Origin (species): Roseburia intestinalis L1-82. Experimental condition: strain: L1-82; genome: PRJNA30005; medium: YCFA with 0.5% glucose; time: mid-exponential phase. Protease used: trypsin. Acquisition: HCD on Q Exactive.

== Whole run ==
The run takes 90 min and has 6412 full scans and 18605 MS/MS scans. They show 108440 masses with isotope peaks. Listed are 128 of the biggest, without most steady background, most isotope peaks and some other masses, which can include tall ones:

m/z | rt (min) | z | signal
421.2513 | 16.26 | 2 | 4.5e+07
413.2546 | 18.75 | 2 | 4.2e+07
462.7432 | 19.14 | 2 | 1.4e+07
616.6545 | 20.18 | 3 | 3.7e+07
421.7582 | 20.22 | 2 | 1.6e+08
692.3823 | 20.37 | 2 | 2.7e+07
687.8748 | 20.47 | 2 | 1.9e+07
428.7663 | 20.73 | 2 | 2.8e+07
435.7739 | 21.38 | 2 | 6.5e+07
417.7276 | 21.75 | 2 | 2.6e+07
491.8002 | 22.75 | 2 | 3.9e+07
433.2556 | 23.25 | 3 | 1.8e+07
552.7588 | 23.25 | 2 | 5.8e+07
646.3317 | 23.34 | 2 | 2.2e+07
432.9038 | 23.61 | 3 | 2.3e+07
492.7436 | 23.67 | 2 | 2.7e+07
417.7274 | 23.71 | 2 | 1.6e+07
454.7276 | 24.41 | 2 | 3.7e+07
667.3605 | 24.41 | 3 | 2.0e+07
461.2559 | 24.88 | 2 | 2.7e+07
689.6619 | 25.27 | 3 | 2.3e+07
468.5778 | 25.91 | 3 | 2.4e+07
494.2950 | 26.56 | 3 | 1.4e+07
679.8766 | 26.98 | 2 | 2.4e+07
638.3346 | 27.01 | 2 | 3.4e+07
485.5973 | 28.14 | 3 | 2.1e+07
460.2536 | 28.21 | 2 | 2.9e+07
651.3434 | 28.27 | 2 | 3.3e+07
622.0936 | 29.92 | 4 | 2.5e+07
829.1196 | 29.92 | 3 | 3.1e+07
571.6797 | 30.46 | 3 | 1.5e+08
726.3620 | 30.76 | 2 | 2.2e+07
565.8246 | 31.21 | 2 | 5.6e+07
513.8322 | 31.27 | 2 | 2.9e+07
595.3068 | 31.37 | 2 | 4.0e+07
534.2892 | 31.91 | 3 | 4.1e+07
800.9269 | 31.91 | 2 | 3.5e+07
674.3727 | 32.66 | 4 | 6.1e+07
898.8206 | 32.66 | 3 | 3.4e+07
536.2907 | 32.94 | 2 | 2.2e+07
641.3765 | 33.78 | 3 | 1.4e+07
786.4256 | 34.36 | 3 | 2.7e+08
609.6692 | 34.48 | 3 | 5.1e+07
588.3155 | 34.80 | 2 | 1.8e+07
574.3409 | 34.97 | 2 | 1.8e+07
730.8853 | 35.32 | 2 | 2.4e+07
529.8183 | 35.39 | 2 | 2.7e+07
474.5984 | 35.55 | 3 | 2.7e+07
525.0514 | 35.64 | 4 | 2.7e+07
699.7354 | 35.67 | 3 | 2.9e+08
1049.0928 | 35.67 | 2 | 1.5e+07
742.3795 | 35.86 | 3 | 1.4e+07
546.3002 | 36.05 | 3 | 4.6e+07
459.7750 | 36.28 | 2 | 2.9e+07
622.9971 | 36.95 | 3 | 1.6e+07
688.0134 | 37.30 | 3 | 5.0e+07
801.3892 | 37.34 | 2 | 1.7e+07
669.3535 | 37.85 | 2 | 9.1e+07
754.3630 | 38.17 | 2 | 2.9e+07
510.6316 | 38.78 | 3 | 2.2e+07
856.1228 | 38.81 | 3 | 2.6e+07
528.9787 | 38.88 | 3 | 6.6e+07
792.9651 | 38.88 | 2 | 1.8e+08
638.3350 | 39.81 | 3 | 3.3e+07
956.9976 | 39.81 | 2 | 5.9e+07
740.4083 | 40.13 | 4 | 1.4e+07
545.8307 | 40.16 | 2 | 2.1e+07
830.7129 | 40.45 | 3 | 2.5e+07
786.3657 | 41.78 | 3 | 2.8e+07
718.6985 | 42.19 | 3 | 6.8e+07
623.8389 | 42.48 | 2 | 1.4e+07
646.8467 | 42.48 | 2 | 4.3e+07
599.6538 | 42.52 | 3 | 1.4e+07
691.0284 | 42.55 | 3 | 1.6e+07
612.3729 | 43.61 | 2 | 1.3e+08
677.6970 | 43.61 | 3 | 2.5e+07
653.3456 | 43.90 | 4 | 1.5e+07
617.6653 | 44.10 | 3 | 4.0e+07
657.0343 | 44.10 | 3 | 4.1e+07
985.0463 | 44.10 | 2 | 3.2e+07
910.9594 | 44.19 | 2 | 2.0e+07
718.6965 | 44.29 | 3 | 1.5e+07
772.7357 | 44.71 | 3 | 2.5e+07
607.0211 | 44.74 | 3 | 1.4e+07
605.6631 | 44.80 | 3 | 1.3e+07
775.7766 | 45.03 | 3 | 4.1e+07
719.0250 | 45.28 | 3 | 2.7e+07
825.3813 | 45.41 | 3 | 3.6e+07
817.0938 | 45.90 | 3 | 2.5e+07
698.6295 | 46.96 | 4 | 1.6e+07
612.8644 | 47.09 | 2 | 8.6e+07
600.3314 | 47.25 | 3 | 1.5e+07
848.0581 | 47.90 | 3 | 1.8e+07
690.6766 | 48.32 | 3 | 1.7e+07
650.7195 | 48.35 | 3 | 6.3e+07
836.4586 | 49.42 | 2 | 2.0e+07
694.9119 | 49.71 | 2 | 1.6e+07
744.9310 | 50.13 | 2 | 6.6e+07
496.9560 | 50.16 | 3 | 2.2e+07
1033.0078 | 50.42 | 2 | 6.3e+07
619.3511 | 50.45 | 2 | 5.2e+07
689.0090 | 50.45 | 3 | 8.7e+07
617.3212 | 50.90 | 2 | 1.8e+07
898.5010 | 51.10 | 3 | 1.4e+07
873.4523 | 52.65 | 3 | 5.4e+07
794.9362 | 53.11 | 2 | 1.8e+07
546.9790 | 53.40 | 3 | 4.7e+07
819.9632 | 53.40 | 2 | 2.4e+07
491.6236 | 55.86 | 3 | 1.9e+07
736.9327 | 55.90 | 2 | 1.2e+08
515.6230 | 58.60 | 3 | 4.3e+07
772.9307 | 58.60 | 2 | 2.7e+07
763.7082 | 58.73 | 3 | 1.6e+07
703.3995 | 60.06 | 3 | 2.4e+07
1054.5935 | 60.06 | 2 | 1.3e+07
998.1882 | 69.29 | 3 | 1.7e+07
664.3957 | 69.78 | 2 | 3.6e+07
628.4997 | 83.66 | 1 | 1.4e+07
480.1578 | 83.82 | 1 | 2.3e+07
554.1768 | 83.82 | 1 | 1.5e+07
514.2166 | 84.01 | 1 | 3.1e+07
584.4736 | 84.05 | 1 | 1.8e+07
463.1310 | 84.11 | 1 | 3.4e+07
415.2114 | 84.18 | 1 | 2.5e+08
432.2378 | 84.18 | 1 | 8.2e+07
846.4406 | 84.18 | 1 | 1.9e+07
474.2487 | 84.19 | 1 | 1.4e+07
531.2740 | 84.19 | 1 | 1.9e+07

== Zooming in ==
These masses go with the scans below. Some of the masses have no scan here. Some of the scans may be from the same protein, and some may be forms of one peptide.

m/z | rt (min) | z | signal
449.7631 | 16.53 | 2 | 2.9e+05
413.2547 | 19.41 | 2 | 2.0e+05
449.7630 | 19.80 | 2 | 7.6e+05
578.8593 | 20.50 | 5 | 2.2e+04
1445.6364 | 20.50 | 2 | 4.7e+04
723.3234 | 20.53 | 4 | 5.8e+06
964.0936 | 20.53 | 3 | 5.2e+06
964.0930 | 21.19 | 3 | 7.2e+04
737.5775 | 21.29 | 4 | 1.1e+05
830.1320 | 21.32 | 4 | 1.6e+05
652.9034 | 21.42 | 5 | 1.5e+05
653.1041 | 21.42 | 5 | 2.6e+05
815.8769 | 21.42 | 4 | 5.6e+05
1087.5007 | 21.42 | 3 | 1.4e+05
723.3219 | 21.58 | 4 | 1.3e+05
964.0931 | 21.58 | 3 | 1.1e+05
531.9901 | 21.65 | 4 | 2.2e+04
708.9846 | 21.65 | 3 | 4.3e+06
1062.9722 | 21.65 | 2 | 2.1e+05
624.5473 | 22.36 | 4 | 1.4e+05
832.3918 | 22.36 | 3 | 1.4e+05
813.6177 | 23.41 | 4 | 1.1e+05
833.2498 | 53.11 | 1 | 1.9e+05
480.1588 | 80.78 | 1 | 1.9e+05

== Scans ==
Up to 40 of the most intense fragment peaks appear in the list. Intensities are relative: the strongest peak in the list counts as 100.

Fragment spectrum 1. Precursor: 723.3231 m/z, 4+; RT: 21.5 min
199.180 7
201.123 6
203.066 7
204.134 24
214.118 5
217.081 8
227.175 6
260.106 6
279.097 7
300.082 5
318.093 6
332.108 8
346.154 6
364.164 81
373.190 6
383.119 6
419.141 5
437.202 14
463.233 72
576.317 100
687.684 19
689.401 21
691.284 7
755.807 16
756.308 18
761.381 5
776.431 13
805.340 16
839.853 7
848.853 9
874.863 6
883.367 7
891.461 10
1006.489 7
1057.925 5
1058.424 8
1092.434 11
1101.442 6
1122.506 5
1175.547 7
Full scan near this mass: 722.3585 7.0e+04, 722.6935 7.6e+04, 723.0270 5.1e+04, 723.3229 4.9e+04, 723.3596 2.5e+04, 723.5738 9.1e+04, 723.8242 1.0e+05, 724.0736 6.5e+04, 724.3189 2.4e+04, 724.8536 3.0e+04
Matches:
#1 YDSSQGKYEHADEVSSTDDSIIVC(cam)GK (99%)
Protein: Glyceraldehyde-3-phosphate dehydrogenase (gap, C7GDN3)
Fragment annotation: 199.180 [internal II-CO]; 201.123 [internal SI]; 203.066 [internal DS]; 204.134 [y2]; 217.081 [internal TD]; 227.175 [internal II]; 260.106 [internal VC(cam)]; 279.097 [b2]; 300.082 [internal DDS-H2O]; 318.093 [internal DDS]; 332.108 [internal TDD]; 346.154 [y3-H2O]; 364.164 [y3]; 373.190 [internal IVC(cam)]; 419.141 [internal STDD]; 463.233 [y4]; 576.317 [y5]; 689.401 [y6]; 691.284 [b12 2+]; 755.807 [b13 2+]; 756.308 [b13 2+ 13C]; 776.431 [y7]; 805.340 [b14 2+]; 839.853 [b15-H2O 2+]; 848.853 [b15 2+]; 883.367 [b16-H2O 2+]; 891.461 [y8]; 1006.489 [y9]; 1057.925 [b19 2+]; 1058.424 [b19 2+ 13C]; 1092.434 [b20-H2O 2+]; 1101.442 [b20 2+]

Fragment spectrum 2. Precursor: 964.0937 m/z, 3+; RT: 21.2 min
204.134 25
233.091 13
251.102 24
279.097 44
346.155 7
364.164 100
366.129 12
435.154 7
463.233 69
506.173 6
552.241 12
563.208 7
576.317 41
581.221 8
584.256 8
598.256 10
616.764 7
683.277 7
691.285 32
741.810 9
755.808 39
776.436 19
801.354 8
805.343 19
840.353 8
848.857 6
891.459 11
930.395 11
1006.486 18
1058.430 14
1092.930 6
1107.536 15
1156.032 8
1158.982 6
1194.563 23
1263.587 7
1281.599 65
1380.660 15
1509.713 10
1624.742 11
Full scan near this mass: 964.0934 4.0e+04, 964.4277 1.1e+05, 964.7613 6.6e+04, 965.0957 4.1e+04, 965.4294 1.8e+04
Same neutral mass as scan 1, in a different charge state and at about the same time. Recurring here: scan 1's b15 2+, y2, y3, y4, y5, y7, y8 and y9.
Matches:
#1 YDSSQGKYEHADEVSSTDDSIIVC(cam)GK (99%)
Protein: Glyceraldehyde-3-phosphate dehydrogenase (gap, C7GDN3)
Fragment annotation: 204.134 [y2]; 251.102 [a2]; 279.097 [b2]; 346.155 [y3-H2O]; 364.164 [y3]; 366.129 [b3]; 435.154 [b4-H2O]; 463.233 [y4]; 563.208 [b5-H2O]; 576.317 [y5]; 581.221 [b5]; 598.256 [b10 2+]; 691.285 [b12 2+]; 755.808 [b13 2+]; 776.436 [y7]; 805.343 [b14 2+]; 848.857 [b15 2+]; 891.459 [y8]; 1006.486 [y9]; 1092.930 [b20-NH3 2+]; 1107.536 [y10]; 1194.563 [y11]; 1263.587 [y12-H2O]; 1281.599 [y12]; 1380.660 [y13]; 1509.713 [y14]; 1624.742 [y15]

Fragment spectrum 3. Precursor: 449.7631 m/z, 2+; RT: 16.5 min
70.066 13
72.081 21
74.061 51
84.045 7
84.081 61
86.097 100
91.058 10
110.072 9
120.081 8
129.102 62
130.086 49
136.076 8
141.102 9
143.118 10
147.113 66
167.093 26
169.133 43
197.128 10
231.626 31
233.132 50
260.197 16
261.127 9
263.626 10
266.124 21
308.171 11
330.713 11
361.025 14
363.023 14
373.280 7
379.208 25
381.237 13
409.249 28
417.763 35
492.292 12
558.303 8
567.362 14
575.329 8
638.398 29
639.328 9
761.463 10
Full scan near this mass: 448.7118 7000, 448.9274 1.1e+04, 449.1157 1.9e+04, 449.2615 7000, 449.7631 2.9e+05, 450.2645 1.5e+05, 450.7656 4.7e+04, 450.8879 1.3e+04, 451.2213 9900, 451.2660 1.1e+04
Matches:
#1 M(ox)LAH(cam)LLK (90%)
Protein: Glyceraldehyde-3-phosphate dehydrogenase (gap, C7GDN3)
Fragment annotation: 84.081 [imm. K-NH3]; 86.097 [imm. L/I]; 110.072 [imm. H]; 129.102 [y1-H2O]; 130.086 [y1-NH3]; 147.113 [y1]; 197.128 [b2-CH4SO]; 233.132 [a2]; 260.197 [y2]; 261.127 [b2]; 263.626 [b4 2+]; 373.280 [y3]; 379.208 [internal LAH(cam)]; 417.763 [precursor-CH4SO 2+]; 492.292 [internal LAH(cam)L]; 567.362 [y4]; 575.329 [b5-CH4SO]; 638.398 [y5]; 639.328 [b5]

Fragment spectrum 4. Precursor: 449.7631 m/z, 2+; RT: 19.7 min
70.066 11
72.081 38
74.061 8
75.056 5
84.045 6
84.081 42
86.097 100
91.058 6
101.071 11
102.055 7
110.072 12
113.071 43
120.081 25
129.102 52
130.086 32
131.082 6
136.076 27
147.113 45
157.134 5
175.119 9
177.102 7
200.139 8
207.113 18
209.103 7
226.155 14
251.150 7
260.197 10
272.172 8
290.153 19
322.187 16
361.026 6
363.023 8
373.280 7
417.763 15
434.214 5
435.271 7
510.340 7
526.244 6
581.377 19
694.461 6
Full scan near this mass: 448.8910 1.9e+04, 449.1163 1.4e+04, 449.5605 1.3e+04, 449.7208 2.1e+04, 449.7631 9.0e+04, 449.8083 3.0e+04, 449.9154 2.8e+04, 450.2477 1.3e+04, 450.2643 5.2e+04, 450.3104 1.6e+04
The same precursor as scan 3, but 3 min later. A modification may sit on another residue here, which would move the fragments between the two sites. Shared peaks include that scan's y1, y2 and y3.
Matches:
#1 (cam)-M(ox)LAHLLK (90%)
Protein: Glyceraldehyde-3-phosphate dehydrogenase (gap, C7GDN3)
Fragment annotation: 84.081 [imm. K-NH3]; 86.097 [imm. L/I]; 110.072 [imm. H]; 129.102 [y1-H2O]; 130.086 [y1-NH3]; 147.113 [y1]; 260.197 [y2]; 290.153 [a2]; 322.187 [internal LAH]; 373.280 [y3]; 417.763 [precursor-CH4SO 2+]; 435.271 [internal LAHL]; 510.340 [y4]; 526.244 [b4]; 581.377 [y5]; 694.461 [y6]

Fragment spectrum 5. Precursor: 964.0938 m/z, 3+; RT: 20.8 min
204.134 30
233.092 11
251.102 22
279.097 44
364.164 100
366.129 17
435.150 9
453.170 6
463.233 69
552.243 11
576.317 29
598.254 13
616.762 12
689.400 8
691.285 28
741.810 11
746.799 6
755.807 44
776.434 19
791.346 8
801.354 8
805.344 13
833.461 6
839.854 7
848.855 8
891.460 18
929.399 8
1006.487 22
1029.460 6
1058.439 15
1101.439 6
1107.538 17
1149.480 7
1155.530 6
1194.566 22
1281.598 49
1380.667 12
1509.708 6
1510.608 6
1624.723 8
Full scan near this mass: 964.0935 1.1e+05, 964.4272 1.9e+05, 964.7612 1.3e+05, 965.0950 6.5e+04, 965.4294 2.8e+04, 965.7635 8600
Same precursor as scan 2 and at about the same time. Shared peaks include that scan's y8, y9, y10, y11, y12, y13, y14 and y15.
Matches:
#1 YDSSQGKYEHADEVSSTDDSIIVC(cam)GK (99%)
Protein: Glyceraldehyde-3-phosphate dehydrogenase (gap, C7GDN3)
Fragment annotation: 204.134 [y2]; 251.102 [a2]; 279.097 [b2]; 364.164 [y3]; 366.129 [b3]; 435.150 [b4-H2O]; 453.170 [internal EHAD]; 463.233 [y4]; 576.317 [y5]; 598.254 [b10 2+]; 689.400 [y6]; 691.285 [b12 2+]; 746.799 [b13-H2O 2+]; 755.807 [b13 2+]; 776.434 [y7]; 805.344 [b14 2+]; 839.854 [b15-H2O 2+]; 848.855 [b15 2+]; 891.460 [y8]; 929.399 [b8]; 1006.487 [y9]; 1058.439 [b9]; 1101.439 [b20 2+]; 1107.538 [y10]; 1155.530 [y21 2+]; 1194.566 [y11]; 1281.598 [y12]; 1380.667 [y13]; 1509.708 [y14]; 1510.608 [b13]; 1624.723 [y15]

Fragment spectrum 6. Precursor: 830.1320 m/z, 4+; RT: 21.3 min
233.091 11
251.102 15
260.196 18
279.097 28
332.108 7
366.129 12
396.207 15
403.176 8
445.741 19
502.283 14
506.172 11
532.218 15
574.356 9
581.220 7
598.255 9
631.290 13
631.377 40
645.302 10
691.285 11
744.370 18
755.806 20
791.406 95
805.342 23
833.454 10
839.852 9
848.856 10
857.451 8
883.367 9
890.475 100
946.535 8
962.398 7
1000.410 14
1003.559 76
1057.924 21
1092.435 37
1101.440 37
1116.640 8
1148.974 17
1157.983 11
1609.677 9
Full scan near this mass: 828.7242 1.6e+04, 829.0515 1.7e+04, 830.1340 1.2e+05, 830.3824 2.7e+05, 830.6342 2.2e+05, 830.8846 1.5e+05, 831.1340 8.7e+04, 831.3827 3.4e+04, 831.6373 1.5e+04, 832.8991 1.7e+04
Relative to scan 1, the neutral mass is about 427.24 Da heavier. Recurring here: that scan's b2, b12 2+, b13 2+, b14 2+, b15 2+, b19 2+ and b20 2+. Shifted by that mass: that scan's y2 to 631.377 (y5 here), y3 to 791.406 (y6 here), y4 to 890.475 (y7 here), y5 to 1003.559 (y8 here), y6 to 1116.640 (y9 here).
Matches:
#1 YDSSQGKYEHADEVSSTDDSIIVC(cam)GK(cam)EIK (65%)
#2 YDSSQGKYEHADEVSSTDDSIIVC(cam)GKE(cam)IK (10%)
Protein: Glyceraldehyde-3-phosphate dehydrogenase (gap, C7GDN3), if the peptide is right
Fragment annotation (top candidate): 251.102 [a2]; 260.196 [y2]; 279.097 [b2]; 332.108 [internal TDD]; 366.129 [b3]; 396.207 [y6 2+]; 403.176 [internal C(cam)GK(cam)]; 445.741 [y7 2+]; 502.283 [y8 2+]; 532.218 [internal C(cam)GK(cam)E]; 574.356 [y4]; 581.220 [b5]; 598.255 [b10 2+]; 631.377 [y5]; 691.285 [b12 2+]; 755.806 [b13 2+]; 791.406 [y6]; 805.342 [b14 2+]; 839.852 [b15-H2O 2+]; 848.856 [b15 2+]; 883.367 [b16-H2O 2+]; 890.475 [y7]; 1000.410 [b18 2+]; 1003.559 [y8]; 1057.924 [b19 2+]; 1092.435 [b20-H2O 2+]; 1101.440 [b20 2+]; 1116.640 [y9]; 1148.974 [b21-H2O 2+]; 1157.983 [b21 2+]; 1609.677 [b14]

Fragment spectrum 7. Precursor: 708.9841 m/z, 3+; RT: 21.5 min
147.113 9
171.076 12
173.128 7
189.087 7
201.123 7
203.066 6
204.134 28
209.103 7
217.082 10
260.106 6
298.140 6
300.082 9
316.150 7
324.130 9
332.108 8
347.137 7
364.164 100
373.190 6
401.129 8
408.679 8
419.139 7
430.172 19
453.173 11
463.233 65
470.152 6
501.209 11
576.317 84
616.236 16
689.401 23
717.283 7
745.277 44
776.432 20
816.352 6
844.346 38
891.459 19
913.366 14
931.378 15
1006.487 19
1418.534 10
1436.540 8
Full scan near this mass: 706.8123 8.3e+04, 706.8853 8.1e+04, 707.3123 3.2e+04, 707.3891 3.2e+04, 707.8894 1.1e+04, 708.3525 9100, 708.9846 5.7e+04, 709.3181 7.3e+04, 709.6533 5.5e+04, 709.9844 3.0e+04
Against scan 2, the neutral mass is about 765.33 Da lighter. Recurring here: that scan's y2, y3, y4, y5, y7, y8 and y9.
Matches:
#1 YEHADEVSSTDDSIIVC(cam)GK (99%)
Protein: Glyceraldehyde-3-phosphate dehydrogenase (gap, C7GDN3)
Fragment annotation: 147.113 [y1]; 171.076 [internal ST-H2O]; 173.128 [internal SI-CO]; 189.087 [internal ST]; 201.123 [internal SI]; 203.066 [internal DS]; 204.134 [y2]; 209.103 [internal HA]; 217.082 [internal TD]; 260.106 [internal VC(cam)]; 298.140 [internal EVS-H2O]; 316.150 [internal EVS]; 324.130 [internal HAD]; 332.108 [internal TDD]; 347.137 [y3-NH3]; 364.164 [y3]; 373.190 [internal IVC(cam)]; 419.139 [internal STDD]; 430.172 [b3]; 453.173 [internal EHAD]; 463.233 [y4]; 501.209 [b4]; 576.317 [y5]; 616.236 [b5]; 689.401 [y6]; 717.283 [a6]; 745.277 [b6]; 776.432 [y7]; 816.352 [a7]; 844.346 [b7]; 891.459 [y8]; 913.366 [b8-H2O]; 931.378 [b8]; 1006.487 [y9]; 1418.534 [b13-H2O]; 1436.540 [b13]

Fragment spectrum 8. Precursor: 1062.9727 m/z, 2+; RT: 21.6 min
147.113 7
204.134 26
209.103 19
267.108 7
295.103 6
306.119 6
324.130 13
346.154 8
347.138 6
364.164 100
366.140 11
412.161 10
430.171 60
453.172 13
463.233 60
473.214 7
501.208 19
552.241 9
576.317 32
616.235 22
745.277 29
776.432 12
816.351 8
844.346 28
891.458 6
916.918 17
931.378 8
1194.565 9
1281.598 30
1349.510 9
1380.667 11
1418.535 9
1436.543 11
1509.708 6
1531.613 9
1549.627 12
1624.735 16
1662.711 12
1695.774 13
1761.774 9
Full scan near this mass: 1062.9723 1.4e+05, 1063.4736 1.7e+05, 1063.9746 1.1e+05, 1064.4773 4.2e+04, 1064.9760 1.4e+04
The same neutral mass as scan 7, in a different charge state and at about the same time. The peaks in common include that scan's b13, y1, y2, y3, y4, y5, y7 and y8.
Matches:
#1 YEHADEVSSTDDSIIVC(cam)GK (99%)
Protein: Glyceraldehyde-3-phosphate dehydrogenase (gap, C7GDN3)
Fragment annotation: 147.113 [y1]; 204.134 [y2]; 209.103 [internal HA]; 267.108 [internal EH]; 324.130 [internal HAD]; 346.154 [y3-H2O]; 347.138 [y3-NH3]; 364.164 [y3]; 412.161 [b3-H2O]; 430.171 [b3]; 453.172 [internal EHAD]; 463.233 [y4]; 473.214 [a4]; 501.208 [b4]; 576.317 [y5]; 616.235 [b5]; 745.277 [b6]; 776.432 [y7]; 816.351 [a7]; 844.346 [b7]; 891.458 [y8]; 916.918 [y17 2+]; 931.378 [b8]; 1194.565 [y11]; 1281.598 [y12]; 1349.510 [b12]; 1380.667 [y13]; 1418.535 [b13-H2O]; 1436.543 [b13]; 1509.708 [y14]; 1531.613 [b14-H2O]; 1549.627 [b14]; 1624.735 [y15]; 1662.711 [b15]; 1695.774 [y16]; 1761.774 [b16]

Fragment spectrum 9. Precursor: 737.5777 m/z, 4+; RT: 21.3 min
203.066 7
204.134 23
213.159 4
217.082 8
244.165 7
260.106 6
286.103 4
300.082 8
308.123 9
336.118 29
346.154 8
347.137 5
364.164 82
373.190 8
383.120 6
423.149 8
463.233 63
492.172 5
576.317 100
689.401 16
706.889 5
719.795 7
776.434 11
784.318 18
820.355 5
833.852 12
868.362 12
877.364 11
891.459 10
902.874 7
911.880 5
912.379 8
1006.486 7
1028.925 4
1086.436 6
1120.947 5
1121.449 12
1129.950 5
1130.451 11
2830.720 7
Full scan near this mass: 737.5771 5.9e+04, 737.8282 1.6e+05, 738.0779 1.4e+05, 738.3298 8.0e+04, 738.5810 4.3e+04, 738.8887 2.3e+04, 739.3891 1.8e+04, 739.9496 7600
Compared with scan 1, the neutral mass is about 57.02 Da heavier. The peaks in common include that scan's y2, y3, y4, y5, y6, y7, y8 and y9. Shifted by that mass, divided by the ion's charge: scan 1's b2 to 336.118, b12 2+ to 719.795, b13 2+ to 784.318, b14 2+ to 833.852, b15 2+ to 877.364.
Matches:
#1 (cam)-YDSSQGKYEHADEVSSTDDSIIVC(cam)GK (65%)
#2 YD(cam)SSQGKYEHADEVSSTDDSIIVC(cam)GK (5%)
Protein: Glyceraldehyde-3-phosphate dehydrogenase (gap, C7GDN3), if the peptide is right
Fragment annotation (top candidate): 203.066 [internal DS]; 204.134 [y2]; 213.159 [internal IV]; 217.082 [internal TD]; 260.106 [internal VC(cam)]; 308.123 [a2]; 336.118 [b2]; 346.154 [y3-H2O]; 347.137 [y3-NH3]; 364.164 [y3]; 373.190 [internal IVC(cam)]; 423.149 [b3]; 463.233 [y4]; 492.172 [b4-H2O]; 576.317 [y5]; 689.401 [y6]; 719.795 [b12 2+]; 776.434 [y7]; 784.318 [b13 2+]; 833.852 [b14 2+]; 868.362 [b15-H2O 2+]; 877.364 [b15 2+]; 891.459 [y8]; 911.880 [b16-H2O 2+]; 912.379 [b16-H2O 2+ 13C]; 1006.486 [y9]; 1028.925 [b18 2+]; 1086.436 [b19 2+]; 1120.947 [b20-H2O 2+]; 1121.449 [b20-H2O 2+ 13C]; 1129.950 [b20 2+]; 1130.451 [b20 2+ 13C]

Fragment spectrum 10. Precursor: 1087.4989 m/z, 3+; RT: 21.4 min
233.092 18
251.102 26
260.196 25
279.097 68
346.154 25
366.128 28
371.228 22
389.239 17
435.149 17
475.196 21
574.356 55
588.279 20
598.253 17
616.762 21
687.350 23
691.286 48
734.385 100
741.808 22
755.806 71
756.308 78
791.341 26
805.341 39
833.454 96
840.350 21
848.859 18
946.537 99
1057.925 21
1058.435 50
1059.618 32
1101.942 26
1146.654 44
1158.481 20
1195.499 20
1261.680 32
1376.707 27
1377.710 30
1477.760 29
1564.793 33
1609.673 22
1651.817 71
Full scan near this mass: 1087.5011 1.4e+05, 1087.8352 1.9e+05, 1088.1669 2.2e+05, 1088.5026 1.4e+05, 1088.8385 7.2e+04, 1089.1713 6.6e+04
Compared with scan 1, the neutral mass is about 370.21 Da heavier. Shared peaks include scan 1's b2, b12 2+, b13 2+, b14 2+, b15 2+ and b19 2+. Moved by the same mass: that scan's y2 to 574.356 (y5 here), y3 to 734.385 (y6 here), y4 to 833.454 (y7 here), y5 to 946.537 (y8 here), y6 to 1059.618 (y9 here).
Matches:
#1 YDSSQGKYEHADEVSSTDDSIIVC(cam)GKEIK (99%)
Protein: Glyceraldehyde-3-phosphate dehydrogenase (gap, C7GDN3)
Fragment annotation: 251.102 [a2]; 260.196 [y2]; 279.097 [b2]; 346.154 [internal C(cam)GK]; 366.128 [b3]; 371.228 [y3-H2O]; 389.239 [y3]; 435.149 [b4-H2O]; 475.196 [internal C(cam)GKE]; 574.356 [y5]; 598.253 [b10 2+]; 691.286 [b12 2+]; 734.385 [y6]; 755.806 [b13 2+]; 756.308 [b13 2+ 13C]; 805.341 [b14 2+]; 833.454 [y7]; 840.350 [b15-NH3 2+]; 848.859 [b15 2+]; 946.537 [y8]; 1057.925 [b19 2+]; 1058.435 [b9]; 1059.618 [y9]; 1146.654 [y10]; 1195.499 [b10]; 1261.680 [y11]; 1376.707 [y12]; 1377.710 [y12 13C]; 1477.760 [y13]; 1564.793 [y14]; 1609.673 [b14]; 1651.817 [y15]

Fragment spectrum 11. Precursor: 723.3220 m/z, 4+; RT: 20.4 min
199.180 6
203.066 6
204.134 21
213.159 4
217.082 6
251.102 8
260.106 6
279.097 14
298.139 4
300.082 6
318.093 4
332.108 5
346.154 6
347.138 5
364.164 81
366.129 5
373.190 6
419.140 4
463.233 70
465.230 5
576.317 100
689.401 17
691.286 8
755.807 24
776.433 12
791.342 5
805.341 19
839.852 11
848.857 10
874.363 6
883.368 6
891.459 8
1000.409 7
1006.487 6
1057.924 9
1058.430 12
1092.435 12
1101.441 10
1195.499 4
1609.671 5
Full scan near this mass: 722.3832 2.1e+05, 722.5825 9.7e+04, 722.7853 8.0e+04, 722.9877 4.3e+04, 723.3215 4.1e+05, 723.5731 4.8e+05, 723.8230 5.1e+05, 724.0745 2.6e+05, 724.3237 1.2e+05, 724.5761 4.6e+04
Same neutral mass as scan 2, in a different charge state. Shared peaks include scan 2's b15 2+, y2, y3, y4, y5, y7, y8 and y9.
Matches:
#1 YDSSQGKYEHADEVSSTDDSIIVC(cam)GK (99%)
Protein: Glyceraldehyde-3-phosphate dehydrogenase (gap, C7GDN3)
Fragment annotation: 203.066 [internal DS]; 204.134 [y2]; 213.159 [internal IV]; 217.082 [internal TD]; 251.102 [a2]; 260.106 [internal VC(cam)]; 279.097 [b2]; 300.082 [internal DDS-H2O]; 318.093 [internal DDS]; 332.108 [internal TDD]; 346.154 [y3-H2O]; 347.138 [y3-NH3]; 364.164 [y3]; 366.129 [b3]; 373.190 [internal IVC(cam)]; 419.140 [internal STDD]; 463.233 [y4]; 576.317 [y5]; 689.401 [y6]; 691.286 [b12 2+]; 755.807 [b13 2+]; 776.433 [y7]; 805.341 [b14 2+]; 839.852 [b15-H2O 2+]; 848.857 [b15 2+]; 883.368 [b16-H2O 2+]; 891.459 [y8]; 1000.409 [b18 2+]; 1006.487 [y9]; 1057.924 [b19 2+]; 1058.430 [b19 2+ 13C]; 1092.435 [b20-H2O 2+]; 1101.441 [b20 2+]; 1195.499 [b10]; 1609.671 [b14]

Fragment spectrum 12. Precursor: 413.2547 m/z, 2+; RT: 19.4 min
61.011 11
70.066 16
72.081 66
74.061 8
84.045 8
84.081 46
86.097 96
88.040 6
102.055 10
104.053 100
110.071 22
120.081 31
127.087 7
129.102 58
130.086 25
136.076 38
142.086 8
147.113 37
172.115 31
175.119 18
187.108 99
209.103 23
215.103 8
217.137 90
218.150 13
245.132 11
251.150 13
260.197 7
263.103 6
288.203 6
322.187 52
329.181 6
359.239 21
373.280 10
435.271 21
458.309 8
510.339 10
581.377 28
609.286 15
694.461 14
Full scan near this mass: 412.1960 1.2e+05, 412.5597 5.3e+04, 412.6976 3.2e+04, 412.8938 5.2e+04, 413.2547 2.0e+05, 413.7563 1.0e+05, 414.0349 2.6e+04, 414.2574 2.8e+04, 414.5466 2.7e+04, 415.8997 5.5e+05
Compared with scan 3, the neutral mass is about 73.02 Da lighter. Shared peaks include that scan's y1, y2 and y3.
Matches:
#1 MLAHLLK (99%)
Protein: Glyceraldehyde-3-phosphate dehydrogenase (gap, C7GDN3)
Fragment annotation: 84.081 [imm. K-NH3]; 86.097 [imm. L/I]; 104.053 [imm. M]; 110.071 [imm. H]; 129.102 [y1-H2O]; 130.086 [y1-NH3]; 147.113 [y1]; 209.103 [internal AH]; 217.137 [a2]; 245.132 [b2]; 251.150 [internal HL]; 260.197 [y2]; 322.187 [internal LAH]; 373.280 [y3]; 435.271 [internal LAHL]; 510.339 [y4]; 581.377 [y5]; 694.461 [y6]

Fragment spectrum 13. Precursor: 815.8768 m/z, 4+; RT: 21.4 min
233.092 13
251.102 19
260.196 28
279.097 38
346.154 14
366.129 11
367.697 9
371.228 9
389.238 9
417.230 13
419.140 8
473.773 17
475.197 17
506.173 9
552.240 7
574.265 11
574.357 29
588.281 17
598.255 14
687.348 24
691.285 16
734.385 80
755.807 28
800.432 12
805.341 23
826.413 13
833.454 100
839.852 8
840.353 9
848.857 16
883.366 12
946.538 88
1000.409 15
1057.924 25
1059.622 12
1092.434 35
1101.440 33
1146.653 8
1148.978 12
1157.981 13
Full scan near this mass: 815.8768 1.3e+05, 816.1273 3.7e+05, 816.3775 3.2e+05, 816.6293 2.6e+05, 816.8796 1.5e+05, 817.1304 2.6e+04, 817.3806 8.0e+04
Same neutral mass as scan 10, in a different charge state and at about the same time. Recurring here: that scan's y2, y3, y5, y6, y7, y8, y9 and y10.
Matches:
#1 YDSSQGKYEHADEVSSTDDSIIVC(cam)GKEIK (99%)
Protein: Glyceraldehyde-3-phosphate dehydrogenase (gap, C7GDN3)
Fragment annotation: 251.102 [a2]; 260.196 [y2]; 279.097 [b2]; 346.154 [internal C(cam)GK]; 366.129 [b3]; 367.697 [y6 2+]; 371.228 [y3-H2O]; 389.238 [y3]; 417.230 [y7 2+]; 419.140 [internal STDD]; 473.773 [y8 2+]; 475.197 [internal C(cam)GKE]; 574.357 [y5]; 598.255 [b10 2+]; 691.285 [b12 2+]; 734.385 [y6]; 755.807 [b13 2+]; 805.341 [b14 2+]; 826.413 [y15 2+]; 833.454 [y7]; 839.852 [b15-H2O 2+]; 840.353 [b15-H2O 2+ 13C]; 848.857 [b15 2+]; 883.366 [b16-H2O 2+]; 946.538 [y8]; 1000.409 [b18 2+]; 1057.924 [b19 2+]; 1059.622 [y9]; 1092.434 [b20-H2O 2+]; 1101.440 [b20 2+]; 1146.653 [y10]; 1148.978 [b21-H2O 2+]; 1157.981 [b21 2+]

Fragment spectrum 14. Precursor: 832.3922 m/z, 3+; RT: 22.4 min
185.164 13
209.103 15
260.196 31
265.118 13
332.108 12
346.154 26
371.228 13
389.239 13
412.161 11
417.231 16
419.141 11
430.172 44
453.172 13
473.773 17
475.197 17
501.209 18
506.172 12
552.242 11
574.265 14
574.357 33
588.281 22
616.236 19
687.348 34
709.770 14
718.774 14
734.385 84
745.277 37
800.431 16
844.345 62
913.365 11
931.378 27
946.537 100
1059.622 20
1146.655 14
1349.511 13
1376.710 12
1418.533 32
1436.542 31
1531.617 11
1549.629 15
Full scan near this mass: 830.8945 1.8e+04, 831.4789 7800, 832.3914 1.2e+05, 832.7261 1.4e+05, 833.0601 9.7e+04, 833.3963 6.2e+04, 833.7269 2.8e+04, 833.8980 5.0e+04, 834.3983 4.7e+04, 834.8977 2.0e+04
Against scan 8, this peptide measures about 370.22 Da heavier. The peaks in common include that scan's b4, b5, b6, b7, b8, b12, b13 and b14. Shifted by that mass: scan 8's y2 to 574.357 (y5 here), y3 to 734.385 (y6 here), y5 to 946.537 (y8 here), y7 to 1146.655 (y10 here).
Matches:
#1 YEHADEVSSTDDSIIVC(cam)GKEIK (99%)
Protein: Glyceraldehyde-3-phosphate dehydrogenase (gap, C7GDN3)
Fragment annotation: 209.103 [internal HA]; 260.196 [y2]; 265.118 [a2]; 332.108 [internal TDD]; 346.154 [internal C(cam)GK]; 371.228 [y3-H2O]; 389.239 [y3]; 412.161 [b3-H2O]; 417.231 [y7 2+]; 419.141 [internal STDD]; 430.172 [b3]; 453.172 [internal EHAD]; 473.773 [y8 2+]; 475.197 [internal C(cam)GKE]; 501.209 [b4]; 574.357 [y5]; 616.236 [b5]; 709.770 [b13-H2O 2+]; 718.774 [b13 2+]; 734.385 [y6]; 745.277 [b6]; 844.345 [b7]; 913.365 [b8-H2O]; 931.378 [b8]; 946.537 [y8]; 1059.622 [y9]; 1146.655 [y10]; 1349.511 [b12]; 1376.710 [y12]; 1418.533 [b13-H2O]; 1436.542 [b13]; 1531.617 [b14-H2O]; 1549.629 [b14]

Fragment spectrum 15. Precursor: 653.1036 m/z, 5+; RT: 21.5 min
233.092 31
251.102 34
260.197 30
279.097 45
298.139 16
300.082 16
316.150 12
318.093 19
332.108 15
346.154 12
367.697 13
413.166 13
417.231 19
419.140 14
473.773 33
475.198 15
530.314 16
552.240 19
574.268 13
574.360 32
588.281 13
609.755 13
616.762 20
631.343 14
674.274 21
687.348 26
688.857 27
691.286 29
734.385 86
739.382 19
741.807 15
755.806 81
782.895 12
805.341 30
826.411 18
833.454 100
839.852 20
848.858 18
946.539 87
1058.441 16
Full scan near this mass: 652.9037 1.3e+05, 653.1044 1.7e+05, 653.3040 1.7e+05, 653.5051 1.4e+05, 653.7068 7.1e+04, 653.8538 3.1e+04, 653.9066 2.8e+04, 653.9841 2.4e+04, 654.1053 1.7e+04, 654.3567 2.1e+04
Matches:
#1 YDSSQGKYEHADEVSSTDDSIIVC(cam)GKEIK as its M+1 isotope (99%)
Protein: Glyceraldehyde-3-phosphate dehydrogenase (gap, C7GDN3)
Fragment annotation: 251.102 [a2]; 260.197 [y2]; 279.097 [b2]; 298.139 [internal EVS-H2O]; 300.082 [internal DDS-H2O]; 316.150 [internal EVS]; 318.093 [internal DDS]; 332.108 [internal TDD]; 346.154 [internal C(cam)GK]; 367.697 [y6 2+]; 417.231 [y7 2+]; 419.140 [internal STDD]; 473.773 [y8 2+]; 475.198 [internal C(cam)GKE]; 530.314 [y9 2+]; 574.360 [y5]; 631.343 [y11 2+]; 688.857 [y12 2+]; 691.286 [b12 2+]; 734.385 [y6]; 739.382 [y13 2+]; 755.806 [b13 2+]; 782.895 [y14 2+]; 805.341 [b14 2+]; 826.411 [y15 2+]; 833.454 [y7]; 839.852 [b15-H2O 2+]; 848.858 [b15 2+]; 946.539 [y8]; 1058.441 [b9]

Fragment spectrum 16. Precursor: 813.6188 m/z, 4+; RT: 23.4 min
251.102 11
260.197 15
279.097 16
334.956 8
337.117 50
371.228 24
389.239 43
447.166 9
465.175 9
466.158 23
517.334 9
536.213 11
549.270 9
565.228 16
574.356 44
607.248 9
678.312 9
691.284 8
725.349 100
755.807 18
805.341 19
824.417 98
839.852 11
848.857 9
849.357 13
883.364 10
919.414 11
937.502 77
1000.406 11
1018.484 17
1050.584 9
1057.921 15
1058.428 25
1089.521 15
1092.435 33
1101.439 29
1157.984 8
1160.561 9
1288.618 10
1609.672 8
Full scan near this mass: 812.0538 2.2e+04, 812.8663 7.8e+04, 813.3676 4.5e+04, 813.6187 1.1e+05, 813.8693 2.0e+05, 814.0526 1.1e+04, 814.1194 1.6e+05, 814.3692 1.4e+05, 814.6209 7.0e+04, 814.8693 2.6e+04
Relative to scan 10, the neutral mass is about 9.03 Da lighter. Shared peaks include scan 10's b13 2+, b14, b14 2+, b15 2+, b19 2+, y2, y3 and y5. Moved by the same mass: scan 10's y6 to 725.349, y7 to 824.417, y8 to 937.502, y9 to 1050.584.
Matches:
#1 YDSSQGKYEHADEVSSTDDSIIVC(triox)GKEIK (85%)
Protein: Glyceraldehyde-3-phosphate dehydrogenase (gap, C7GDN3)
Fragment annotation: 251.102 [a2]; 260.197 [y2]; 279.097 [b2]; 337.117 [internal C(triox)GK]; 371.228 [y3-H2O]; 389.239 [y3]; 466.158 [internal C(triox)GKE]; 517.334 [y4]; 574.356 [y5]; 691.284 [b12 2+]; 725.349 [y6]; 755.807 [b13 2+]; 805.341 [b14 2+]; 824.417 [y7]; 839.852 [b15-H2O 2+]; 848.857 [b15 2+]; 849.357 [b15 2+ 13C]; 883.364 [b16-H2O 2+]; 937.502 [y8]; 1000.406 [b18 2+]; 1050.584 [y9]; 1057.921 [b19 2+]; 1058.428 [b19 2+ 13C]; 1092.435 [b20-H2O 2+]; 1101.439 [b20 2+]; 1157.984 [b21 2+]; 1609.672 [b14]

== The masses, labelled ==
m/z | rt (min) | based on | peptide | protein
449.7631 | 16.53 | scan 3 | M(ox)LAH(cam)LLK | gap
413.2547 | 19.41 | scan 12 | MLAHLLK | gap
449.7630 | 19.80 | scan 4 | (cam)-M(ox)LAHLLK | gap
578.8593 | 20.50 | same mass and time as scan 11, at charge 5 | YDSSQGKYEHADEVSSTDDSIIVC(cam)GK | gap
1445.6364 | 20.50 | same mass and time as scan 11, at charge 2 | YDSSQGKYEHADEVSSTDDSIIVC(cam)GK | gap
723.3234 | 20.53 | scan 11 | YDSSQGKYEHADEVSSTDDSIIVC(cam)GK | gap
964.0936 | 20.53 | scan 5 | YDSSQGKYEHADEVSSTDDSIIVC(cam)GK | gap
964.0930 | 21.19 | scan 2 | YDSSQGKYEHADEVSSTDDSIIVC(cam)GK | gap
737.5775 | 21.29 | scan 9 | (cam)-YDSSQGKYEHADEVSSTDDSIIVC(cam)GK (uncertain) | gap, if the peptide is right
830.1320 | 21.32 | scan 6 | YDSSQGKYEHADEVSSTDDSIIVC(cam)GK(cam)EIK (uncertain) | gap, if the peptide is right
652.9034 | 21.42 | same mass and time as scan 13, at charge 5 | YDSSQGKYEHADEVSSTDDSIIVC(cam)GKEIK | gap
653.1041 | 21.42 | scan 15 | YDSSQGKYEHADEVSSTDDSIIVC(cam)GKEIK as its M+1 isotope | gap
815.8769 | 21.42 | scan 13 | YDSSQGKYEHADEVSSTDDSIIVC(cam)GKEIK | gap
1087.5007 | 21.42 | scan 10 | YDSSQGKYEHADEVSSTDDSIIVC(cam)GKEIK | gap
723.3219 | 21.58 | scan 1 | YDSSQGKYEHADEVSSTDDSIIVC(cam)GK | gap
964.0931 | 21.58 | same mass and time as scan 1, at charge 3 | YDSSQGKYEHADEVSSTDDSIIVC(cam)GK | gap
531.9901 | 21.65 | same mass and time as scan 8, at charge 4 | YEHADEVSSTDDSIIVC(cam)GK | gap
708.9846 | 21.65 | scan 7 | YEHADEVSSTDDSIIVC(cam)GK | gap
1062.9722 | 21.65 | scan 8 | YEHADEVSSTDDSIIVC(cam)GK | gap
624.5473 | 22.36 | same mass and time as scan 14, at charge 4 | YEHADEVSSTDDSIIVC(cam)GKEIK | gap
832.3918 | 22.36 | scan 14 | YEHADEVSSTDDSIIVC(cam)GKEIK | gap
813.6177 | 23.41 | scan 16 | YDSSQGKYEHADEVSSTDDSIIVC(triox)GKEIK | gap
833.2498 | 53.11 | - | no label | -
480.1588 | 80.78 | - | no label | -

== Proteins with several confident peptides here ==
- Scans 1, 2, 3, 4, 5, 7, 8, 10, 11, 12, 13, 14, 15 and 16: 5 peptides of Glyceraldehyde-3-phosphate dehydrogenase (gap, C7GDN3). These scans cover residues 40-75 of its 338 residues. Scans 6 and 9 may belong here too.